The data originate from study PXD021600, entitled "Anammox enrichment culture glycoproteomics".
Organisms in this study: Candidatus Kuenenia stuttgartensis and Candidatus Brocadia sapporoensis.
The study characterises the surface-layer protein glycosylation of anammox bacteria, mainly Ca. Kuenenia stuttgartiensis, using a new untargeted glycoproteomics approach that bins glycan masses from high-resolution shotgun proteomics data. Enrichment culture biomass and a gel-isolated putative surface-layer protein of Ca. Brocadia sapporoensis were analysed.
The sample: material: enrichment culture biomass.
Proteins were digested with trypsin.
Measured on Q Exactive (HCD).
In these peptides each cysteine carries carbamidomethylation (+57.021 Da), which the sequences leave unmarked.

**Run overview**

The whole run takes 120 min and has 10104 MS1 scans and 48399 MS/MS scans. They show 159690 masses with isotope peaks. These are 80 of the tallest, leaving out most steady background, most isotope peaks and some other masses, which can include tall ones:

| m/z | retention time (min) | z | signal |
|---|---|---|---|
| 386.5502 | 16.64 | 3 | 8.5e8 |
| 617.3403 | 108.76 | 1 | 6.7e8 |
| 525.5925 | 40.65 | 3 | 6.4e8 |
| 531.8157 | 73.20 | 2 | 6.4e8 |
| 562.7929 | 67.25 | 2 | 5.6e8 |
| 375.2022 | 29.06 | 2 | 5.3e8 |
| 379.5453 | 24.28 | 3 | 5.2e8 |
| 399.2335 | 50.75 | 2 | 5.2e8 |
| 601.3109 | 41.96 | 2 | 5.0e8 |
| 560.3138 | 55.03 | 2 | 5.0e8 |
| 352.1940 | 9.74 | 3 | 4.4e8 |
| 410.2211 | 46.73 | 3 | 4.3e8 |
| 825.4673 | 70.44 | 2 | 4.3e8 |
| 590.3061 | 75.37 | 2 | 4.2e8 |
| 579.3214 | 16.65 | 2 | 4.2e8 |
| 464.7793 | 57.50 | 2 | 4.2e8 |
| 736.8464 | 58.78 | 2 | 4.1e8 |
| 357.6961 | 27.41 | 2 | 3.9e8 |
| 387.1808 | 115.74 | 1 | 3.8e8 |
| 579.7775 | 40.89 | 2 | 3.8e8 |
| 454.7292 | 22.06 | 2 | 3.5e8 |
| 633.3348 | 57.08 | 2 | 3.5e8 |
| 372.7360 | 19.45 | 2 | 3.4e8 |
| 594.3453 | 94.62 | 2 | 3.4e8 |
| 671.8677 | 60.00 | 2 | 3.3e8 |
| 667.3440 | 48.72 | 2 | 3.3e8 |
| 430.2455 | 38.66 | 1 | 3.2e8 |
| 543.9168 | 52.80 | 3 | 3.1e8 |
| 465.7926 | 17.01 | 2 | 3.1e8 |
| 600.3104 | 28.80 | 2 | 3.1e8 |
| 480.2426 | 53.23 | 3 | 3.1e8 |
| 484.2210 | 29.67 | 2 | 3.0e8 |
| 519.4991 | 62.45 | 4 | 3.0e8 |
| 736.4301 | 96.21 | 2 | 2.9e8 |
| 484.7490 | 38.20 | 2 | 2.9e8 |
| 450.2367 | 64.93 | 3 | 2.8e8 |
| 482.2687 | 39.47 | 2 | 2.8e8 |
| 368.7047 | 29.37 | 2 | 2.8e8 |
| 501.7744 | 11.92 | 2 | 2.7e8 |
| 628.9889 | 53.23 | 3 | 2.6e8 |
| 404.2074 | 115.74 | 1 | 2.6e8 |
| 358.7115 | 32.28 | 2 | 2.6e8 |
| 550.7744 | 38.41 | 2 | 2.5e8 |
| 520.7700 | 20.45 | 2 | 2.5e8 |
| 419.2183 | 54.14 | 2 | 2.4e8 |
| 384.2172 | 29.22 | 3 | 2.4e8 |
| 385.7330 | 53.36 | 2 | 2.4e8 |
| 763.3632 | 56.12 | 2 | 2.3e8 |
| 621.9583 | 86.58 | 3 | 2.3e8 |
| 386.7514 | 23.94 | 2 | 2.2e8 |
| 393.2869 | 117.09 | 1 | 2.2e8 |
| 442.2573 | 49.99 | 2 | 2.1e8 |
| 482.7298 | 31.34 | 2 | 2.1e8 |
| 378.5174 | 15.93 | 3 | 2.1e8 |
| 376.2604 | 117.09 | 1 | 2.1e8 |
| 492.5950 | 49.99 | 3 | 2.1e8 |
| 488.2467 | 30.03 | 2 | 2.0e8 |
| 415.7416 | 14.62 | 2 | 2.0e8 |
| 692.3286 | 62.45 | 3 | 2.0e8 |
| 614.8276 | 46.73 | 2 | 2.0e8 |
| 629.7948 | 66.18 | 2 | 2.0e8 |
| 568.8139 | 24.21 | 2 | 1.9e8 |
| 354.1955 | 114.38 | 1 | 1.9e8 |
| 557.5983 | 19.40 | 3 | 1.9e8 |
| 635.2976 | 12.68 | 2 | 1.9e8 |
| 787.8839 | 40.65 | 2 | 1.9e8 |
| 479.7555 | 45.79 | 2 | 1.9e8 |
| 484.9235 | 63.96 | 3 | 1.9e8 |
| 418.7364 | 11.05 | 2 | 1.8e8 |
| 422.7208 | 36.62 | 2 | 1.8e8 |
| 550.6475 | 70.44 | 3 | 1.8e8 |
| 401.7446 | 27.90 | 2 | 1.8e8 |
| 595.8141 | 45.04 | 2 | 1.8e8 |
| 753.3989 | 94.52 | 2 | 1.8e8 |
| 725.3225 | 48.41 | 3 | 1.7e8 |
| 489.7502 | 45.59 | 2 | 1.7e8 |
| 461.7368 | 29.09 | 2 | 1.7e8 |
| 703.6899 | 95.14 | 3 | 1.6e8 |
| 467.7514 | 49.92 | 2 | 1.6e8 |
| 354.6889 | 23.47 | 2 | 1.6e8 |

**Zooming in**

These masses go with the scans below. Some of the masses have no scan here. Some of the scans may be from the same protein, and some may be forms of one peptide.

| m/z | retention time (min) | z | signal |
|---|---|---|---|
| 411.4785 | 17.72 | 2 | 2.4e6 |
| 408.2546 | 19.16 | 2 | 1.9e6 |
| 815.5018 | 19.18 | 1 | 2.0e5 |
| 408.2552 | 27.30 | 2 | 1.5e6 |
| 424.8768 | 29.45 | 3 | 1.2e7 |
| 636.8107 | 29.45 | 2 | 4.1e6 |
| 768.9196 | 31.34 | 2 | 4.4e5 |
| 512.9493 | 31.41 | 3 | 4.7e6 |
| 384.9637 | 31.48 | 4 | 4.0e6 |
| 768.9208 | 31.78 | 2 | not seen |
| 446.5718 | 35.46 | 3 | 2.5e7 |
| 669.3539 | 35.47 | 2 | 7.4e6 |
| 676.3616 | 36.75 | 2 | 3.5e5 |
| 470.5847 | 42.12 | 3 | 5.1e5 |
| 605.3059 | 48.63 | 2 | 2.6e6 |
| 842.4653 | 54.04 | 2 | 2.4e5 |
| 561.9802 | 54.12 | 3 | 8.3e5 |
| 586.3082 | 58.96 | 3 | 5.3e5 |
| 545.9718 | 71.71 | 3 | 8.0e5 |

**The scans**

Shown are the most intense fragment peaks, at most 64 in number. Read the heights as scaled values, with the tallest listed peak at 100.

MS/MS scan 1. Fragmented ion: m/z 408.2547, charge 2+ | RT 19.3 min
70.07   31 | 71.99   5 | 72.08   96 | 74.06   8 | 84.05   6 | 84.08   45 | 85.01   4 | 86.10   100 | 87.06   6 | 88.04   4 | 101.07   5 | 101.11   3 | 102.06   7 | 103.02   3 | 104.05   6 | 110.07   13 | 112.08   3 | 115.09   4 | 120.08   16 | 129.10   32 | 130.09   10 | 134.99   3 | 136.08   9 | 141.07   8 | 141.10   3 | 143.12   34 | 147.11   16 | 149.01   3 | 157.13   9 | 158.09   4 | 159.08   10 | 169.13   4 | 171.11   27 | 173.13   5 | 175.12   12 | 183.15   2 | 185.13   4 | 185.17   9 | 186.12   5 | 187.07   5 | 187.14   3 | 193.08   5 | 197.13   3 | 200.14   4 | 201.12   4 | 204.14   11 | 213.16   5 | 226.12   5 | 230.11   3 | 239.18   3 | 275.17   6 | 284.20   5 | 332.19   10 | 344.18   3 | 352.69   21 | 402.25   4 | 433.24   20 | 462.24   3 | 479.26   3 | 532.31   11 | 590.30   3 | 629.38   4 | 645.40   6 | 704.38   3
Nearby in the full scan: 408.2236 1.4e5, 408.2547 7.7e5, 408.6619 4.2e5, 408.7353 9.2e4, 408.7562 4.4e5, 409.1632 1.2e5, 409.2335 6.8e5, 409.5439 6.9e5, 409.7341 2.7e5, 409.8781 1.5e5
Peaks accounted for:
ion	m/z
y1 +K	147.11
y2 +G	204.14
y3 +A	275.17
y4 +G	332.19
y5 +T	433.24
y6 +V	532.31
y7 +L	645.40
b2 +VA	171.11
b3 +L	284.20
y1-18	129.10
y1-17	130.09
y2-18	186.12
a2	143.12
internal TG-18	141.07
internal AL-28	157.13
internal TG	159.08
internal VT-28	173.13
internal AL	185.13
internal LV-28	185.17
internal VT	201.12
internal LV	213.16
internal TGA	230.11
Imm-V	72.08
Imm-T	74.06
Imm-K-17	84.08
Imm-L/I	86.10
Imm-K	101.11
Best match: VALVTGAGK
Confidence: very high
Protein: 3-oxoacyl-[acyl-carrier-protein] reductase FabG (fabG, Q1PVP3, Kuenenia stuttgartiensis)

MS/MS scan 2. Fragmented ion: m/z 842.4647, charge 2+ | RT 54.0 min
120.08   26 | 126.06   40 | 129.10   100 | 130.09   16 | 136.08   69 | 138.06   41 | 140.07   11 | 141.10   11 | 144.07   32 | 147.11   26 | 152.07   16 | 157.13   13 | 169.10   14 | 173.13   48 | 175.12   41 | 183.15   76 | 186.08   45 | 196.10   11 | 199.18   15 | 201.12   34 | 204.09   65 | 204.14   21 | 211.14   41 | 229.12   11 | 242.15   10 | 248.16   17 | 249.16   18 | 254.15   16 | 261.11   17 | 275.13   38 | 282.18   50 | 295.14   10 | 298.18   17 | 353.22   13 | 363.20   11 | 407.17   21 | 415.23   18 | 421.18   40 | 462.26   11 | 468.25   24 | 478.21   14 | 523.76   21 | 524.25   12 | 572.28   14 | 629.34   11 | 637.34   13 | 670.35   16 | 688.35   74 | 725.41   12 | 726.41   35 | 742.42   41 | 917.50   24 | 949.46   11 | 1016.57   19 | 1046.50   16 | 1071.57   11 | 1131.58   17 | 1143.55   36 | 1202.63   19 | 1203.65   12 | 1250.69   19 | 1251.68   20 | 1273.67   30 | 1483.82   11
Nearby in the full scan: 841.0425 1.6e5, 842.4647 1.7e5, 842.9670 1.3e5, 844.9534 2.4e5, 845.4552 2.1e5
Peaks accounted for:
ion	m/z
y1 +K	147.11
y2 +T	248.16
y4 +DV	462.26
y6 +PE	688.35
y8 +TK	917.50
y9 +V	1016.57
y10 +D	1131.58
y11 +A	1202.63
y12 +A	1273.67
y12(2+)	637.34
y14 +PI	1483.82
y14(2+)	742.42
b2 +SL	201.12
b3 +P	298.18
y1-18	129.10
y1-17	130.09
y6-18	670.35
a2	173.13
internal PIA	282.18
internal PIAA	353.22
internal PIAAD	468.25
Best match: SLPIAADVTKPEDVTK
Confidence: very high
Protein: 3-oxoacyl-[acyl-carrier-protein] reductase FabG (fabG, Q1PVP3, Kuenenia stuttgartiensis)

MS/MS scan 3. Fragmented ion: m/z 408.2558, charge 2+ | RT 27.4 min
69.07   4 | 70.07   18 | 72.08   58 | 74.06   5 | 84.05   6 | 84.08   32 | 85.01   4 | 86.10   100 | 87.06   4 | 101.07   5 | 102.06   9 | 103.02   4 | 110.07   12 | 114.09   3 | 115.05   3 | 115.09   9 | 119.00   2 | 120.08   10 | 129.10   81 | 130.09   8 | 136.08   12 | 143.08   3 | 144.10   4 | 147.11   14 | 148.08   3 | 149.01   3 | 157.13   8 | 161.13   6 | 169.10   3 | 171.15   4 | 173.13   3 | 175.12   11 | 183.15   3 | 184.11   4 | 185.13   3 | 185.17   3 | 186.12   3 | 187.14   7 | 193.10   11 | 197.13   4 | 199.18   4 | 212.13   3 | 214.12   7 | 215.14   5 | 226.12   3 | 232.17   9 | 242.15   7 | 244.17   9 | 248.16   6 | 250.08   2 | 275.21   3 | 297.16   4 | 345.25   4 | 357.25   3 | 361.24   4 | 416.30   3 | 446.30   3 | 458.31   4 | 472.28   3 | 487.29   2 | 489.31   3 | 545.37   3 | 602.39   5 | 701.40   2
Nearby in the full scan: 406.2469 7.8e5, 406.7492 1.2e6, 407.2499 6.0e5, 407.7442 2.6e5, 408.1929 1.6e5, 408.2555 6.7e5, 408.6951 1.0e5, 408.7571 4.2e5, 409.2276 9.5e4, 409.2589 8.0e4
Peaks accounted for:
ion	m/z
y1 +K	147.11
y2 +T	248.16
y3 +L	361.24
y4 +Q	489.31
y5 +I	602.39
b2 +GG	115.05
b3 +V	214.12
y1-18	129.10
y1-17	130.09
y4-17	472.28
a2	87.06
a3	186.12
Imm-V	72.08
Imm-T	74.06
Imm-Q-17	84.05
Imm-K-17	84.08
Imm-L/I	86.10
Imm-Q	101.07
Best match: GGVIQLTK
Confidence: very high
Protein: 3-oxoacyl-[acyl-carrier-protein] reductase FabG (fabG, Q1PVP3, Kuenenia stuttgartiensis)

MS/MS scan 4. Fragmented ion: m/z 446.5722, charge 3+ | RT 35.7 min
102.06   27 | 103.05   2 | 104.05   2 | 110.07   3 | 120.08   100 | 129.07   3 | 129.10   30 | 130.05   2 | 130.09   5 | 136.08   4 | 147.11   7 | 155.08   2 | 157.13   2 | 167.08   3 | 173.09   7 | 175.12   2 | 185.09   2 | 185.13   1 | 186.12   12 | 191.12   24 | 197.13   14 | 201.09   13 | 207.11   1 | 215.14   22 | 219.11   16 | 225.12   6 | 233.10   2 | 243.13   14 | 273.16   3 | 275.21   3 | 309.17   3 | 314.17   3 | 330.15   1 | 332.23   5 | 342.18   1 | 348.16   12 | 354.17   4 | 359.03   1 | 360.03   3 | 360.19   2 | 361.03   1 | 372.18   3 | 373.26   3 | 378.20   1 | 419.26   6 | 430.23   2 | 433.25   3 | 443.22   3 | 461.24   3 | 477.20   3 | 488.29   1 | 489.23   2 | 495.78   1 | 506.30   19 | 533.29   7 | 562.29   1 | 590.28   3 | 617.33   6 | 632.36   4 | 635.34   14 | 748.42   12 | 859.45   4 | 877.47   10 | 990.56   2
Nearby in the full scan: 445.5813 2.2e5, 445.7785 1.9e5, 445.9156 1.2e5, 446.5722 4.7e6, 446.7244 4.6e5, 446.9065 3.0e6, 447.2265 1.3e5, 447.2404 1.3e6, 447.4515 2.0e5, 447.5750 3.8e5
Peaks accounted for:
ion	m/z
y1 +K	147.11
y2 +K	275.21
y3 +G	332.23
y4 +S	419.26
y5 +S	506.30
y6 +E	635.34
y7 +I	748.42
y8 +E	877.47
y9 +I	990.56
y9(2+)	495.78
b2 +FA	219.11
b3 +E	348.16
b4 +I	461.24
b5 +E	590.28
y1-18	129.10
y1-17	130.09
y5-18	488.29
y6-18	617.33
y6-18(2+)	309.17
y8-18	859.45
y8-18(2+)	430.23
b3-18	330.15
a2	191.12
a4	433.25
a5	562.29
internal AE-28	173.09
internal GK	186.12
internal AE	201.09
internal EI-28	215.14
internal EI-18	225.12
internal EI	243.13
internal SGK	273.16
internal AEI	314.17
internal EIE-18	354.17
internal SSGK	360.19
internal EIE	372.18
internal AEIE	443.22
Imm-E	102.06
Imm-F	120.08
Best match: FAEIEIESSGKK
Confidence: very high
Protein: Carboxypeptidase regulatory-like domain-containing protein (KSMBR1_3634, Q1Q0K9, Kuenenia stuttgartiensis)

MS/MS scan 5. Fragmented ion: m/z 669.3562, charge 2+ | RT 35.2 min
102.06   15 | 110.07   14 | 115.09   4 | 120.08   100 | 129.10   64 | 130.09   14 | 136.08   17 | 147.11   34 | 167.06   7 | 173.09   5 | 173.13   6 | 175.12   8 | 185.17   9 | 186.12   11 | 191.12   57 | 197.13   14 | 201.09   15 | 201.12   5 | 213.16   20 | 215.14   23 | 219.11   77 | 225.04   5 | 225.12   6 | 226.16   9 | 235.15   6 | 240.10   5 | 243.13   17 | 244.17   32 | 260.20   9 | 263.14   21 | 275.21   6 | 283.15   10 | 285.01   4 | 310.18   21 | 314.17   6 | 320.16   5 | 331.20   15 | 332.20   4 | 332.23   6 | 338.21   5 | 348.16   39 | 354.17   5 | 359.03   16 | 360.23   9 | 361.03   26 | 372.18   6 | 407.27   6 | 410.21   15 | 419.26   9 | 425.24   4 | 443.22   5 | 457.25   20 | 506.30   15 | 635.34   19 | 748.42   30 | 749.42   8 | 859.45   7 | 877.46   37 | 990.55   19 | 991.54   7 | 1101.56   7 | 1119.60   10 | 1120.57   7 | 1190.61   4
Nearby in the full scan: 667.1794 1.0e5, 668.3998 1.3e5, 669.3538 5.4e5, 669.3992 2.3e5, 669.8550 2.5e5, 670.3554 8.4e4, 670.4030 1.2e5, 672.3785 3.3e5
The same neutral mass as scan 4, at another charge and at about the same time. Shared peaks include that scan's y2, y3, y4, y5, y6, y7, y8 and y9.
Peaks accounted for:
ion	m/z
y1 +K	147.11
y2 +K	275.21
y3 +G	332.23
y4 +S	419.26
y5 +S	506.30
y6 +E	635.34
y7 +I	748.42
y8 +E	877.46
y9 +I	990.55
y10 +E	1119.60
b2 +FA	219.11
b3 +E	348.16
y1-18	129.10
y1-17	130.09
y8-18	859.45
a2	191.12
a3	320.16
internal AE-28	173.09
internal GK	186.12
internal AE	201.09
internal EI-28	215.14
internal EI-18	225.12
internal EI	243.13
internal AEI	314.17
internal EIE-18	354.17
internal EIE	372.18
internal AEIE	443.22
Imm-E	102.06
Imm-F	120.08
Best match: FAEIEIESSGKK
Confidence: very high
Protein: Carboxypeptidase regulatory-like domain-containing protein (KSMBR1_3634, Q1Q0K9, Kuenenia stuttgartiensis)

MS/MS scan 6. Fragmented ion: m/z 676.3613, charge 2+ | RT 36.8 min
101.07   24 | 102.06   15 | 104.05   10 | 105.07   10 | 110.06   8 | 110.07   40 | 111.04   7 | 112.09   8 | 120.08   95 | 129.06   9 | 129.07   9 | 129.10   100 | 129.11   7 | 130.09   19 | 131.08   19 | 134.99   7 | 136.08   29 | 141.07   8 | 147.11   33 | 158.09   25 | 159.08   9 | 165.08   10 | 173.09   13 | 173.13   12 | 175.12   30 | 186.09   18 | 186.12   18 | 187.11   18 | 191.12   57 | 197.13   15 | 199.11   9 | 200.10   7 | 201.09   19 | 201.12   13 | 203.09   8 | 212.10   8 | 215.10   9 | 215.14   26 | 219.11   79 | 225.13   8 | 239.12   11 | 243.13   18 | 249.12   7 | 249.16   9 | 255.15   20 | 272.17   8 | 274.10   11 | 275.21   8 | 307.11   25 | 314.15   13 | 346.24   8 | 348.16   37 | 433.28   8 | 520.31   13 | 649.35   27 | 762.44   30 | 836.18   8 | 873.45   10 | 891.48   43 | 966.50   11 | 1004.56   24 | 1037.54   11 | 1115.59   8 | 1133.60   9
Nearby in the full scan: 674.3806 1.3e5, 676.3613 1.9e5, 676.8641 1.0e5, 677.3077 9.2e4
Compared with scan 5, this peptide measures about 14.01 Da heavier. The peaks in common include that scan's b2, b3 and y1. Shifted by that mass: scan 5's y3 to 346.24, y4 to 433.28, y5 to 520.31, y6 to 649.35, y7 to 762.44.
Peaks accounted for:
ion	m/z
y1 +K	147.11
y3 +GK(me)	346.24
y4 +S	433.28
y5 +S	520.31
y6 +E	649.35
y7 +I	762.44
y8 +E	891.48
y9 +I	1004.56
y10 +E	1133.60
b2 +FA	219.11
b3 +E	348.16
y1-18	129.10
y1-17	130.09
y10-18	1115.59
a2	191.12
internal AE-28	173.09
internal AE	201.09
internal EI-28	215.14
internal EI-18	225.13
internal EI	243.13
Imm-E	102.06
Imm-F	120.08
Best match: FAEIEIESSGK(me)K
Confidence: moderate
Protein: Carboxypeptidase regulatory-like domain-containing protein (KSMBR1_3634, Q1Q0K9, Kuenenia stuttgartiensis), if the peptide is right

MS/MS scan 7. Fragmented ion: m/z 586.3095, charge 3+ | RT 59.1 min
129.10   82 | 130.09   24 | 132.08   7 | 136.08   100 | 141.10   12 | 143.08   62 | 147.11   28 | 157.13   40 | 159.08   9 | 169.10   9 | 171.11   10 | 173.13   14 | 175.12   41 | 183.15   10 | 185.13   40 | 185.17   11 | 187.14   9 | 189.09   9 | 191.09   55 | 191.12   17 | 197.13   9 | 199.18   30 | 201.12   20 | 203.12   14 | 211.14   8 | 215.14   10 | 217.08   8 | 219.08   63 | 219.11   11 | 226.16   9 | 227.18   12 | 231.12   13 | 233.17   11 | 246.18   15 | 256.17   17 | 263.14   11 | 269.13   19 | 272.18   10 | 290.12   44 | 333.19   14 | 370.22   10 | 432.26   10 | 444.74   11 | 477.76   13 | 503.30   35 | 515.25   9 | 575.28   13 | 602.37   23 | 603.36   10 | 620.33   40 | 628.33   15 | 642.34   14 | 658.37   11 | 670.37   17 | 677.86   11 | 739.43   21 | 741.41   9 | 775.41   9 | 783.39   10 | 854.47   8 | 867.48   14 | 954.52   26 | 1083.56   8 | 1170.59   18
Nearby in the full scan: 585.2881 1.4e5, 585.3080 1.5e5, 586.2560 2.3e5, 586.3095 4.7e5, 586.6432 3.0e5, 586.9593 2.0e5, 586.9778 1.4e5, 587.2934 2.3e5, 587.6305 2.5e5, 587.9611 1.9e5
Peaks accounted for:
ion	m/z
y1 +R	175.12
y3 +AS	333.19
y4 +V	432.26
y5 +A	503.30
y6 +V	602.37
y7 +H	739.43
y7(2+)	370.22
y9 +GA	867.48
y10 +S	954.52
y10(2+)	477.76
y11 +E	1083.56
y12 +S	1170.59
y13(2+) +L	642.34
y14(2+) +A	677.86
b2 +SM	219.08
b3 +A	290.12
a2	191.09
internal ALA	256.17
Best match: SMALALSESGAHVAVASR
Confidence: very high
Protein: 3-oxoacyl-[acyl-carrier-protein] reductase FabG (fabG, Q1PVP3, Kuenenia stuttgartiensis)

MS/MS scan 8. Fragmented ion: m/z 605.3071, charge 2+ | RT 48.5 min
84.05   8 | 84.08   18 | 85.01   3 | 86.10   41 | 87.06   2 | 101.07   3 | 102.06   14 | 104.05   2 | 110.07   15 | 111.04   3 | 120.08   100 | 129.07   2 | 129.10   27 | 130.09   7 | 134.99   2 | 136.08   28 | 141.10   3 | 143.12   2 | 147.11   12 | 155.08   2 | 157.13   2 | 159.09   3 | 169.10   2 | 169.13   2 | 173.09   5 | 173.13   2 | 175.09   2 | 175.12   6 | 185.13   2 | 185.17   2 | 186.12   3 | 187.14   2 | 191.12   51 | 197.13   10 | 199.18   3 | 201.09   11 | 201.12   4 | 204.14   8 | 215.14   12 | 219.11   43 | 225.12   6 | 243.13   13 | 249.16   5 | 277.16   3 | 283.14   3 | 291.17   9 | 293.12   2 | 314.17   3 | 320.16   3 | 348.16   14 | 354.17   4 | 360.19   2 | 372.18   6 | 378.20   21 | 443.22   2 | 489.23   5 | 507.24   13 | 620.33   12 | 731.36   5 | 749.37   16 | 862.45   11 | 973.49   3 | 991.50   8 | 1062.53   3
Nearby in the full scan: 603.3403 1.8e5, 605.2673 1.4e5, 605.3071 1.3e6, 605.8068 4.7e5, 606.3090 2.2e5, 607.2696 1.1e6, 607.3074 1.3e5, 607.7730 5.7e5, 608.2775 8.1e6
Relative to scan 4, this peptide measures about 128.10 Da lighter. Recurring here: that scan's b2, b3 and y1. Moved by the same mass: scan 4's y3 to 204.14 (y2 here), y4 to 291.17 (y3 here), y5 to 378.20 (y4 here), y6 to 507.24 (y5 here), y7 to 620.33 (y6 here).
Peaks accounted for:
ion	m/z
y1 +K	147.11
y2 +G	204.14
y3 +S	291.17
y4 +S	378.20
y5 +E	507.24
y6 +I	620.33
y7 +E	749.37
y8 +I	862.45
y9 +E	991.50
y10 +A	1062.53
b2 +FA	219.11
b3 +E	348.16
y1-18	129.10
y1-17	130.09
y2-18	186.12
y4-18	360.19
y5-18	489.23
y7-18	731.36
y9-18	973.49
a2	191.12
a3	320.16
internal AE-28	173.09
internal AE	201.09
internal EI-28	215.14
internal EI-18	225.12
internal EI	243.13
internal AEI	314.17
internal EIE-18	354.17
internal EIE	372.18
internal AEIE	443.22
Imm-E-18	84.05
Imm-K-17	84.08
Imm-L/I	86.10
Imm-E	102.06
Imm-F	120.08
Best match: FAEIEIESSGK
Confidence: very high
Protein: Carboxypeptidase regulatory-like domain-containing protein (KSMBR1_3634, Q1Q0K9, Kuenenia stuttgartiensis)

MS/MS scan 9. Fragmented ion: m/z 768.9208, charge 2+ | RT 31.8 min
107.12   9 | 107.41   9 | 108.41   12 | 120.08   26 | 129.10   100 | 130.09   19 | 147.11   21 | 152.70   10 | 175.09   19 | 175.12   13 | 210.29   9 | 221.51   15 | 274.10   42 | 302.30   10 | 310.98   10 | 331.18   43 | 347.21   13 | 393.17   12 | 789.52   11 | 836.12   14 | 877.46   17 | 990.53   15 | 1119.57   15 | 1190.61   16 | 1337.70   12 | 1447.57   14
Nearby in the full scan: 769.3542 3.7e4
Relative to scan 5, this peptide measures about 199.13 Da heavier. The peaks in common include scan 5's y1, y8, y9 and y10.
Peaks accounted for:
ion	m/z
y1 +K	147.11
y8	877.46
y9 +I	990.53
y10 +E	1119.57
y11 +A	1190.61
y12 +F	1337.70
b3 +AKF	347.21
y1-18	129.10
y1-17	130.09
Imm-F	120.08
Best match: AKFAEIEIESSGKK
Confidence: high
Protein: Carboxypeptidase regulatory-like domain-containing protein (KSMBR1_3634, Q1Q0K9, Kuenenia stuttgartiensis)

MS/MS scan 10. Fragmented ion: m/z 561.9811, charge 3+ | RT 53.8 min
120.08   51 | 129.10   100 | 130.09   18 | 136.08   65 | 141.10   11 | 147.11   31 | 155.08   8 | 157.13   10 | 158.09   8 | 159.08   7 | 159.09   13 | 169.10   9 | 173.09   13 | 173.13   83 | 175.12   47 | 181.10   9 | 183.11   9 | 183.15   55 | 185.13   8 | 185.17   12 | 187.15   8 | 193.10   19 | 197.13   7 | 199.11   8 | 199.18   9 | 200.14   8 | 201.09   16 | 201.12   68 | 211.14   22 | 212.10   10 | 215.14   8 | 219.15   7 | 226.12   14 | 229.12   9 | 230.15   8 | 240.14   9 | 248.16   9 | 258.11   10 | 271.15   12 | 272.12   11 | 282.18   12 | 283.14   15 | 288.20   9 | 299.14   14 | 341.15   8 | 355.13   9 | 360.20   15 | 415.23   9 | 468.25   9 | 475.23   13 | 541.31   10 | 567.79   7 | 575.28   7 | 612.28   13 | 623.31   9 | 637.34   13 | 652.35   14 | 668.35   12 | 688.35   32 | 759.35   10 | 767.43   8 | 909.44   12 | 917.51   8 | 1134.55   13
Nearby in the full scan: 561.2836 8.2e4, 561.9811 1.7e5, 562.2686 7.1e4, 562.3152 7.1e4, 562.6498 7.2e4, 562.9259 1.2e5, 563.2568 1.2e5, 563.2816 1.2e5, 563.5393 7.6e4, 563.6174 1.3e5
The same neutral mass as scan 2, in a different charge state and at about the same time. Shared peaks include scan 2's b2, y1, y2, y6, y8 and y12(2+).
Peaks accounted for:
ion	m/z
y1 +K	147.11
y2 +T	248.16
y6	688.35
y8 +TK	917.51
y12(2+)	637.34
b2 +SL	201.12
b7	668.35
b8 +V	767.43
y1-18	129.10
y1-17	130.09
y2-18	230.15
b2-18	183.11
a2	173.13
internal AAD	258.11
internal PIA	282.18
internal PIAAD	468.25
Best match: SLPIAADVTKPEDVTK
Confidence: high
Protein: 3-oxoacyl-[acyl-carrier-protein] reductase FabG (fabG, Q1PVP3, Kuenenia stuttgartiensis)

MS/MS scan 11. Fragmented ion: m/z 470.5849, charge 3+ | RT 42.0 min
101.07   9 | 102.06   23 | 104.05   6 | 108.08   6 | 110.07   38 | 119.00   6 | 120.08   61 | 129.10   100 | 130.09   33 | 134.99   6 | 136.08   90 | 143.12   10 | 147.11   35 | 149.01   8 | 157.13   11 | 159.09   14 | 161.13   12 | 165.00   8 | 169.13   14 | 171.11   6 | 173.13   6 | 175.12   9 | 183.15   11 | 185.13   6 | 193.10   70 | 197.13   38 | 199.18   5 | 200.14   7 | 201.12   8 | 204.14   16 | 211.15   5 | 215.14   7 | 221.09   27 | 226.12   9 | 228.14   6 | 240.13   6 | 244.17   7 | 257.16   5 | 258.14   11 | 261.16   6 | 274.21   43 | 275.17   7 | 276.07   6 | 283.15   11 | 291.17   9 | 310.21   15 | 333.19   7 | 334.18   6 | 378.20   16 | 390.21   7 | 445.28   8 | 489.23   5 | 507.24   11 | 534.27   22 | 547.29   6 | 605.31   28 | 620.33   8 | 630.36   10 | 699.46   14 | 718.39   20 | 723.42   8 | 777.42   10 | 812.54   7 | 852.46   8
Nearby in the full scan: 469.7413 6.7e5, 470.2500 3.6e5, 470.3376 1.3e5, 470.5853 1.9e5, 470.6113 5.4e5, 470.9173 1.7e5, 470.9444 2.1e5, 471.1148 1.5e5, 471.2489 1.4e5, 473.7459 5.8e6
Peaks accounted for:
ion	m/z
y1 +K	147.11
y2 +G	204.14
y3 +S	291.17
y4 +S	378.20
y5 +E	507.24
y6 +I	620.33
y11(2+)	605.31
b2 +AK	200.14
b5 +FAE	547.29
y1-18	129.10
y1-17	130.09
y5-18	489.23
Imm-E	102.06
Imm-F	120.08
Best match: AKFAEIEIESSGK selected as M+1
Confidence: very high
Protein: Carboxypeptidase regulatory-like domain-containing protein (KSMBR1_3634, Q1Q0K9, Kuenenia stuttgartiensis)

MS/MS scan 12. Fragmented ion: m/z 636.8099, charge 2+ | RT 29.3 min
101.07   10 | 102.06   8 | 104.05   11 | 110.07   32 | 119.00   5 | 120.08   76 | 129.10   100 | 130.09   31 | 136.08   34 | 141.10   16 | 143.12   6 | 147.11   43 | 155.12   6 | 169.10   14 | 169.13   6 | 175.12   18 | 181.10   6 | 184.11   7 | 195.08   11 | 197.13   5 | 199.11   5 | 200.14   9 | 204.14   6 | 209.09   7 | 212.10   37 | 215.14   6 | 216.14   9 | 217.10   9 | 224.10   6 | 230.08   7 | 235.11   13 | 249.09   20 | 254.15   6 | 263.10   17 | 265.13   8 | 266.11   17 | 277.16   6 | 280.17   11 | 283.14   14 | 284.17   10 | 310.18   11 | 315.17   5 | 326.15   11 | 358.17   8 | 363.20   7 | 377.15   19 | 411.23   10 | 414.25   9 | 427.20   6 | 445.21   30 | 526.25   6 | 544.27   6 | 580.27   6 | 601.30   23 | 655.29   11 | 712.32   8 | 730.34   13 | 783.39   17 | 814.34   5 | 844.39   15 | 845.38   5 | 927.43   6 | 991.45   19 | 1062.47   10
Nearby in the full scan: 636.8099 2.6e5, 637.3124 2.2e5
Peaks accounted for:
ion	m/z
y1 +K	147.11
y2 +Y	310.18
y3 +T	411.23
y4 +D	526.25
y6 +KE	783.39
b2 +FD	263.10
b3 +N	377.15
y1-18	129.10
y1-17	130.09
b5-17	601.30
b6-17	730.34
b7-18	844.39
b7-17	845.38
a2	235.11
Imm-E	102.06
Imm-F	120.08
Imm-Y	136.08
Best match: FDNLKEDTYK
Confidence: very high
Protein: Carboxypeptidase regulatory-like domain-containing protein (KSMBR1_3634, Q1Q0K9, Kuenenia stuttgartiensis)

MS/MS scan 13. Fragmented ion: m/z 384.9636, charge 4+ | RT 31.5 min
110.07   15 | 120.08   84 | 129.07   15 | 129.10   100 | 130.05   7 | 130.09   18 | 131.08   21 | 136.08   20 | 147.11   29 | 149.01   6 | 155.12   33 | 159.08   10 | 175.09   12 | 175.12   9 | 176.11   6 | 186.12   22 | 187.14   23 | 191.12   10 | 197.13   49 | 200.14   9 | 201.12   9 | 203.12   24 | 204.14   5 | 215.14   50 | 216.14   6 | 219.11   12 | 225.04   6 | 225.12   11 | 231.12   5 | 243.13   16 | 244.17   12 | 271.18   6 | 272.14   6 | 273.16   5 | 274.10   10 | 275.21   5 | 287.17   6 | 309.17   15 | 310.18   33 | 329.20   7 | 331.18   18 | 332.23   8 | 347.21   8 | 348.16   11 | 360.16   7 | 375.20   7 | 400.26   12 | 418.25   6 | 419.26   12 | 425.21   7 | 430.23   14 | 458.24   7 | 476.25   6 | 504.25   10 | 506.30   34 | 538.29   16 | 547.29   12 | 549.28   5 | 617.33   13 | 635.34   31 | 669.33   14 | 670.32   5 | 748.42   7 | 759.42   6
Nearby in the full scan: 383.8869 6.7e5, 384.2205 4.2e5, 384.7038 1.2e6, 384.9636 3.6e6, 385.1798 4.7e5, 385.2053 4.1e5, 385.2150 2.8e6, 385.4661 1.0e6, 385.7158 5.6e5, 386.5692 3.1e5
Against scan 5, this peptide measures about 199.13 Da heavier. Recurring here: scan 5's y1, y2, y3, y4, y5, y6 and y7. Shifted by that mass: that scan's b2 to 418.25 (b4 here), b3 to 547.29 (b5 here).
Peaks accounted for:
ion	m/z
y1 +K	147.11
y2 +K	275.21
y3 +G	332.23
y4 +S	419.26
y5 +S	506.30
y6 +E	635.34
y7 +I	748.42
b2 +AK	200.14
b3 +F	347.21
b4 +A	418.25
b5 +E	547.29
y1-18	129.10
y1-17	130.09
y6-18	617.33
y6-18(2+)	309.17
y8-18(2+)	430.23
b3-18	329.20
internal SGK	273.16
internal FAE	348.16
internal KFAE	476.25
Imm-F	120.08
Best match: AKFAEIEIESSGKK
Confidence: very high
Protein: Carboxypeptidase regulatory-like domain-containing protein (KSMBR1_3634, Q1Q0K9, Kuenenia stuttgartiensis)

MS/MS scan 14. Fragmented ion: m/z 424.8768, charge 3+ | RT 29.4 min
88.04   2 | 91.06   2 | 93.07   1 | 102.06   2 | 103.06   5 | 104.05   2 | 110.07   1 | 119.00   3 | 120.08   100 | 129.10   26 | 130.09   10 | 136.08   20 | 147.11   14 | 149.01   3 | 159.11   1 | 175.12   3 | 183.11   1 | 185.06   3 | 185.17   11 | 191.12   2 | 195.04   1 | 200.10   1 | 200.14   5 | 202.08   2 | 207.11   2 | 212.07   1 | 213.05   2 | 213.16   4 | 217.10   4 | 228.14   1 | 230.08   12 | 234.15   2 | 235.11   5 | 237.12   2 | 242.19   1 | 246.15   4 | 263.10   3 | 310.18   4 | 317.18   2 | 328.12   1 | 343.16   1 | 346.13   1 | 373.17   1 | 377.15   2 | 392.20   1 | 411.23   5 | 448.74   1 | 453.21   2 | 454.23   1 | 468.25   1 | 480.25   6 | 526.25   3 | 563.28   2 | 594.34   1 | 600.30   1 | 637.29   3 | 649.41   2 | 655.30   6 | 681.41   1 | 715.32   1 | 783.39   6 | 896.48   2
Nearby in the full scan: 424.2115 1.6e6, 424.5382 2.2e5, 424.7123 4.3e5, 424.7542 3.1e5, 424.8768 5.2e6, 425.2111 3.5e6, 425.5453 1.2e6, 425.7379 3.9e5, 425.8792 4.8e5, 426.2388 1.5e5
Same neutral mass as scan 12, at another charge and at about the same time. Shared peaks include that scan's b2, b3, y1, y2, y3, y4 and y6.
Peaks accounted for:
ion	m/z
y1 +K	147.11
y2 +Y	310.18
y3 +T	411.23
y4 +D	526.25
y5 +E	655.30
y6 +K	783.39
y6(2+)	392.20
y7 +L	896.48
y7(2+)	448.74
y9(2+) +DN	563.28
b2 +FD	263.10
b3 +N	377.15
y1-18	129.10
y1-17	130.09
y5-18	637.29
a2	235.11
internal NL-28	200.14
internal DN-28	202.08
internal NL	228.14
internal DN	230.08
internal LK	242.19
internal EDT-18	328.12
internal DNL	343.16
internal EDT	346.13
internal KED	373.17
Imm-D	88.04
Imm-E	102.06
Imm-F	120.08
Imm-Y	136.08
Best match: FDNLKEDTYK
Confidence: very high
Protein: Carboxypeptidase regulatory-like domain-containing protein (KSMBR1_3634, Q1Q0K9, Kuenenia stuttgartiensis)

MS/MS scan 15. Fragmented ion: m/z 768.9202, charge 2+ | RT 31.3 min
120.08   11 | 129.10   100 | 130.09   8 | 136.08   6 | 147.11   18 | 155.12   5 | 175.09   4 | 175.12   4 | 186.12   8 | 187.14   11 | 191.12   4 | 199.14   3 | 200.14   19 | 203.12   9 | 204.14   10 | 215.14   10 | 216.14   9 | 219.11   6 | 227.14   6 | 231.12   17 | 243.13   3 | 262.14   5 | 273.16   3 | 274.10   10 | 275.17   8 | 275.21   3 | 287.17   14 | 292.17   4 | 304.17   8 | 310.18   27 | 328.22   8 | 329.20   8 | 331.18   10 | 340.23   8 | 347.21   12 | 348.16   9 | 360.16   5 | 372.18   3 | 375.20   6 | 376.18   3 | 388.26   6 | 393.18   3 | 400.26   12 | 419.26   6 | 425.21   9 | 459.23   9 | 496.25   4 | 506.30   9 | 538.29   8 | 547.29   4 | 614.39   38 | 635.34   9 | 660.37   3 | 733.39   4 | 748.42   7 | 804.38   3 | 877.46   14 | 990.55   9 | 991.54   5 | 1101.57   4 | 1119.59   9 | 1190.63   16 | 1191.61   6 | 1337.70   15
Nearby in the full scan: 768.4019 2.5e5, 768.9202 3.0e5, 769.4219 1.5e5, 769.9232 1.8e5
The same neutral mass as scan 13, in a different charge state and at about the same time. The peaks in common include that scan's b3, b5, y1, y2, y4, y5, y6 and y7.
Peaks accounted for:
ion	m/z
y1 +K	147.11
y2 +K	275.21
y4 +SG	419.26
y5 +S	506.30
y6 +E	635.34
y7 +I	748.42
y8 +E	877.46
y9 +I	990.55
y10 +E	1119.59
y11 +A	1190.63
y12 +F	1337.70
b2 +AK	200.14
b3 +F	347.21
b5 +AE	547.29
b6 +I	660.37
y1-18	129.10
y1-17	130.09
b3-18	329.20
internal SGK	273.16
internal FAE	348.16
internal EIE	372.18
Imm-F	120.08
Best match: AKFAEIEIESSGKK
Confidence: very high
Protein: Carboxypeptidase regulatory-like domain-containing protein (KSMBR1_3634, Q1Q0K9, Kuenenia stuttgartiensis)

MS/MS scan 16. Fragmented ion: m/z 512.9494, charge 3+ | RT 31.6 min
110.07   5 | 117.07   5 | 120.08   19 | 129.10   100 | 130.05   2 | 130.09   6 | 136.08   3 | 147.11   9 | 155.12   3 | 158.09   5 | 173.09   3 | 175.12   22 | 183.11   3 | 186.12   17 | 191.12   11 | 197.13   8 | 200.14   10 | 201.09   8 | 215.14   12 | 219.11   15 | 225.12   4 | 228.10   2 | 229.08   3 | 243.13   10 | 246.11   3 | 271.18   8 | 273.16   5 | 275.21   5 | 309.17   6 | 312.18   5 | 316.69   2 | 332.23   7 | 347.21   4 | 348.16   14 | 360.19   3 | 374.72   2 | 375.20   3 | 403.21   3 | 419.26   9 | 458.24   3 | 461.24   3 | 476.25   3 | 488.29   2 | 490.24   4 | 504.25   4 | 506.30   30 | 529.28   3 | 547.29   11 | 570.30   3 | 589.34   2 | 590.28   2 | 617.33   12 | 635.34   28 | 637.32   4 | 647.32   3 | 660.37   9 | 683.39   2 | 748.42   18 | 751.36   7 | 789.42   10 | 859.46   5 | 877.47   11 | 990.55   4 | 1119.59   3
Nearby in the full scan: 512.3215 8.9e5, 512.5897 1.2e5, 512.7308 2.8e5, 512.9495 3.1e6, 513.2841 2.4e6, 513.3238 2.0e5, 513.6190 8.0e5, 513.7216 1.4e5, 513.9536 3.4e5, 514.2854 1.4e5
Same neutral mass as scan 15, in a different charge state and at about the same time. The peaks in common include that scan's y2, y4, y5, y6, y7, y8, y9 and y10.
Peaks accounted for:
ion	m/z
y1 +K	147.11
y2 +K	275.21
y3 +G	332.23
y4 +S	419.26
y5 +S	506.30
y6 +E	635.34
y7 +I	748.42
y7(2+)	374.72
y8 +E	877.47
y9 +I	990.55
y10 +E	1119.59
b2 +AK	200.14
b3 +F	347.21
b5 +AE	547.29
b6 +I	660.37
b7 +E	789.42
y1-18	129.10
y1-17	130.09
y5-18	488.29
y6-18	617.33
y6-18(2+)	309.17
y8-18	859.46
b2-17	183.11
b5-18	529.28
internal AE-28	173.09
internal GK	186.12
internal FA-28	191.12
internal AE	201.09
internal EI-28	215.14
internal FA	219.11
internal EI-18	225.12
internal EI	243.13
internal SGK	273.16
internal FAE	348.16
internal SSGK	360.19
internal FAEI	461.24
internal KFAE	476.25
Imm-F	120.08
Best match: AKFAEIEIESSGKK
Confidence: very high
Protein: Carboxypeptidase regulatory-like domain-containing protein (KSMBR1_3634, Q1Q0K9, Kuenenia stuttgartiensis)

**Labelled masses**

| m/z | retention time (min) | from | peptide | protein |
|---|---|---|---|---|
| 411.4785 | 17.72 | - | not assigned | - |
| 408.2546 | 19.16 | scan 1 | VALVTGAGK | fabG |
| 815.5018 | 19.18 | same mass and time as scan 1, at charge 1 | VALVTGAGK | fabG |
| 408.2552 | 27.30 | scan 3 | GGVIQLTK | fabG |
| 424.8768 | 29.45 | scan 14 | FDNLKEDTYK | Carboxypeptidase regulatory-like domain-containing protein (Q1Q0K9) |
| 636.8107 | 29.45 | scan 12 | FDNLKEDTYK | Carboxypeptidase regulatory-like domain-containing protein (Q1Q0K9) |
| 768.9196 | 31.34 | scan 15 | AKFAEIEIESSGKK | Carboxypeptidase regulatory-like domain-containing protein (Q1Q0K9) |
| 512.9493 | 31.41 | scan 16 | AKFAEIEIESSGKK | Carboxypeptidase regulatory-like domain-containing protein (Q1Q0K9) |
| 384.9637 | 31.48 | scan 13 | AKFAEIEIESSGKK | Carboxypeptidase regulatory-like domain-containing protein (Q1Q0K9) |
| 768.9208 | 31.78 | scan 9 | AKFAEIEIESSGKK | Carboxypeptidase regulatory-like domain-containing protein (Q1Q0K9) |
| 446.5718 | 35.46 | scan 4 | FAEIEIESSGKK | Carboxypeptidase regulatory-like domain-containing protein (Q1Q0K9) |
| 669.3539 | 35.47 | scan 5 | FAEIEIESSGKK | Carboxypeptidase regulatory-like domain-containing protein (Q1Q0K9) |
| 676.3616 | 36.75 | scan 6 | FAEIEIESSGK(me)K (uncertain) | Carboxypeptidase regulatory-like domain-containing protein (Q1Q0K9), if the peptide is right |
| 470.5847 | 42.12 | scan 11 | AKFAEIEIESSGK selected as M+1 | Carboxypeptidase regulatory-like domain-containing protein (Q1Q0K9) |
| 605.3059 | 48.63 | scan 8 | FAEIEIESSGK | Carboxypeptidase regulatory-like domain-containing protein (Q1Q0K9) |
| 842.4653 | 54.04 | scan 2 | SLPIAADVTKPEDVTK | fabG |
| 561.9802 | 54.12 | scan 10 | SLPIAADVTKPEDVTK | fabG |
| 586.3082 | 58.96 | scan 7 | SMALALSESGAHVAVASR | fabG |
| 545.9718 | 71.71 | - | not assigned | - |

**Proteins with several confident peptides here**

- Scans 1, 2, 3, 7 and 10: 4 peptides of 3-oxoacyl-[acyl-carrier-protein] reductase FabG (fabG, Q1PVP3, Kuenenia stuttgartiensis). These scans cover residues 12-20, 25-42, 61-76 and 164-171 of its 254 residues.
- Scans 4, 5, 8, 9, 11, 12, 13, 14, 15 and 16: 5 peptides of Carboxypeptidase regulatory-like domain-containing protein (KSMBR1_3634, Q1Q0K9, Kuenenia stuttgartiensis). These scans cover residues 91-100 and 122-135 of its 135 residues. Scan 6 may belong here too.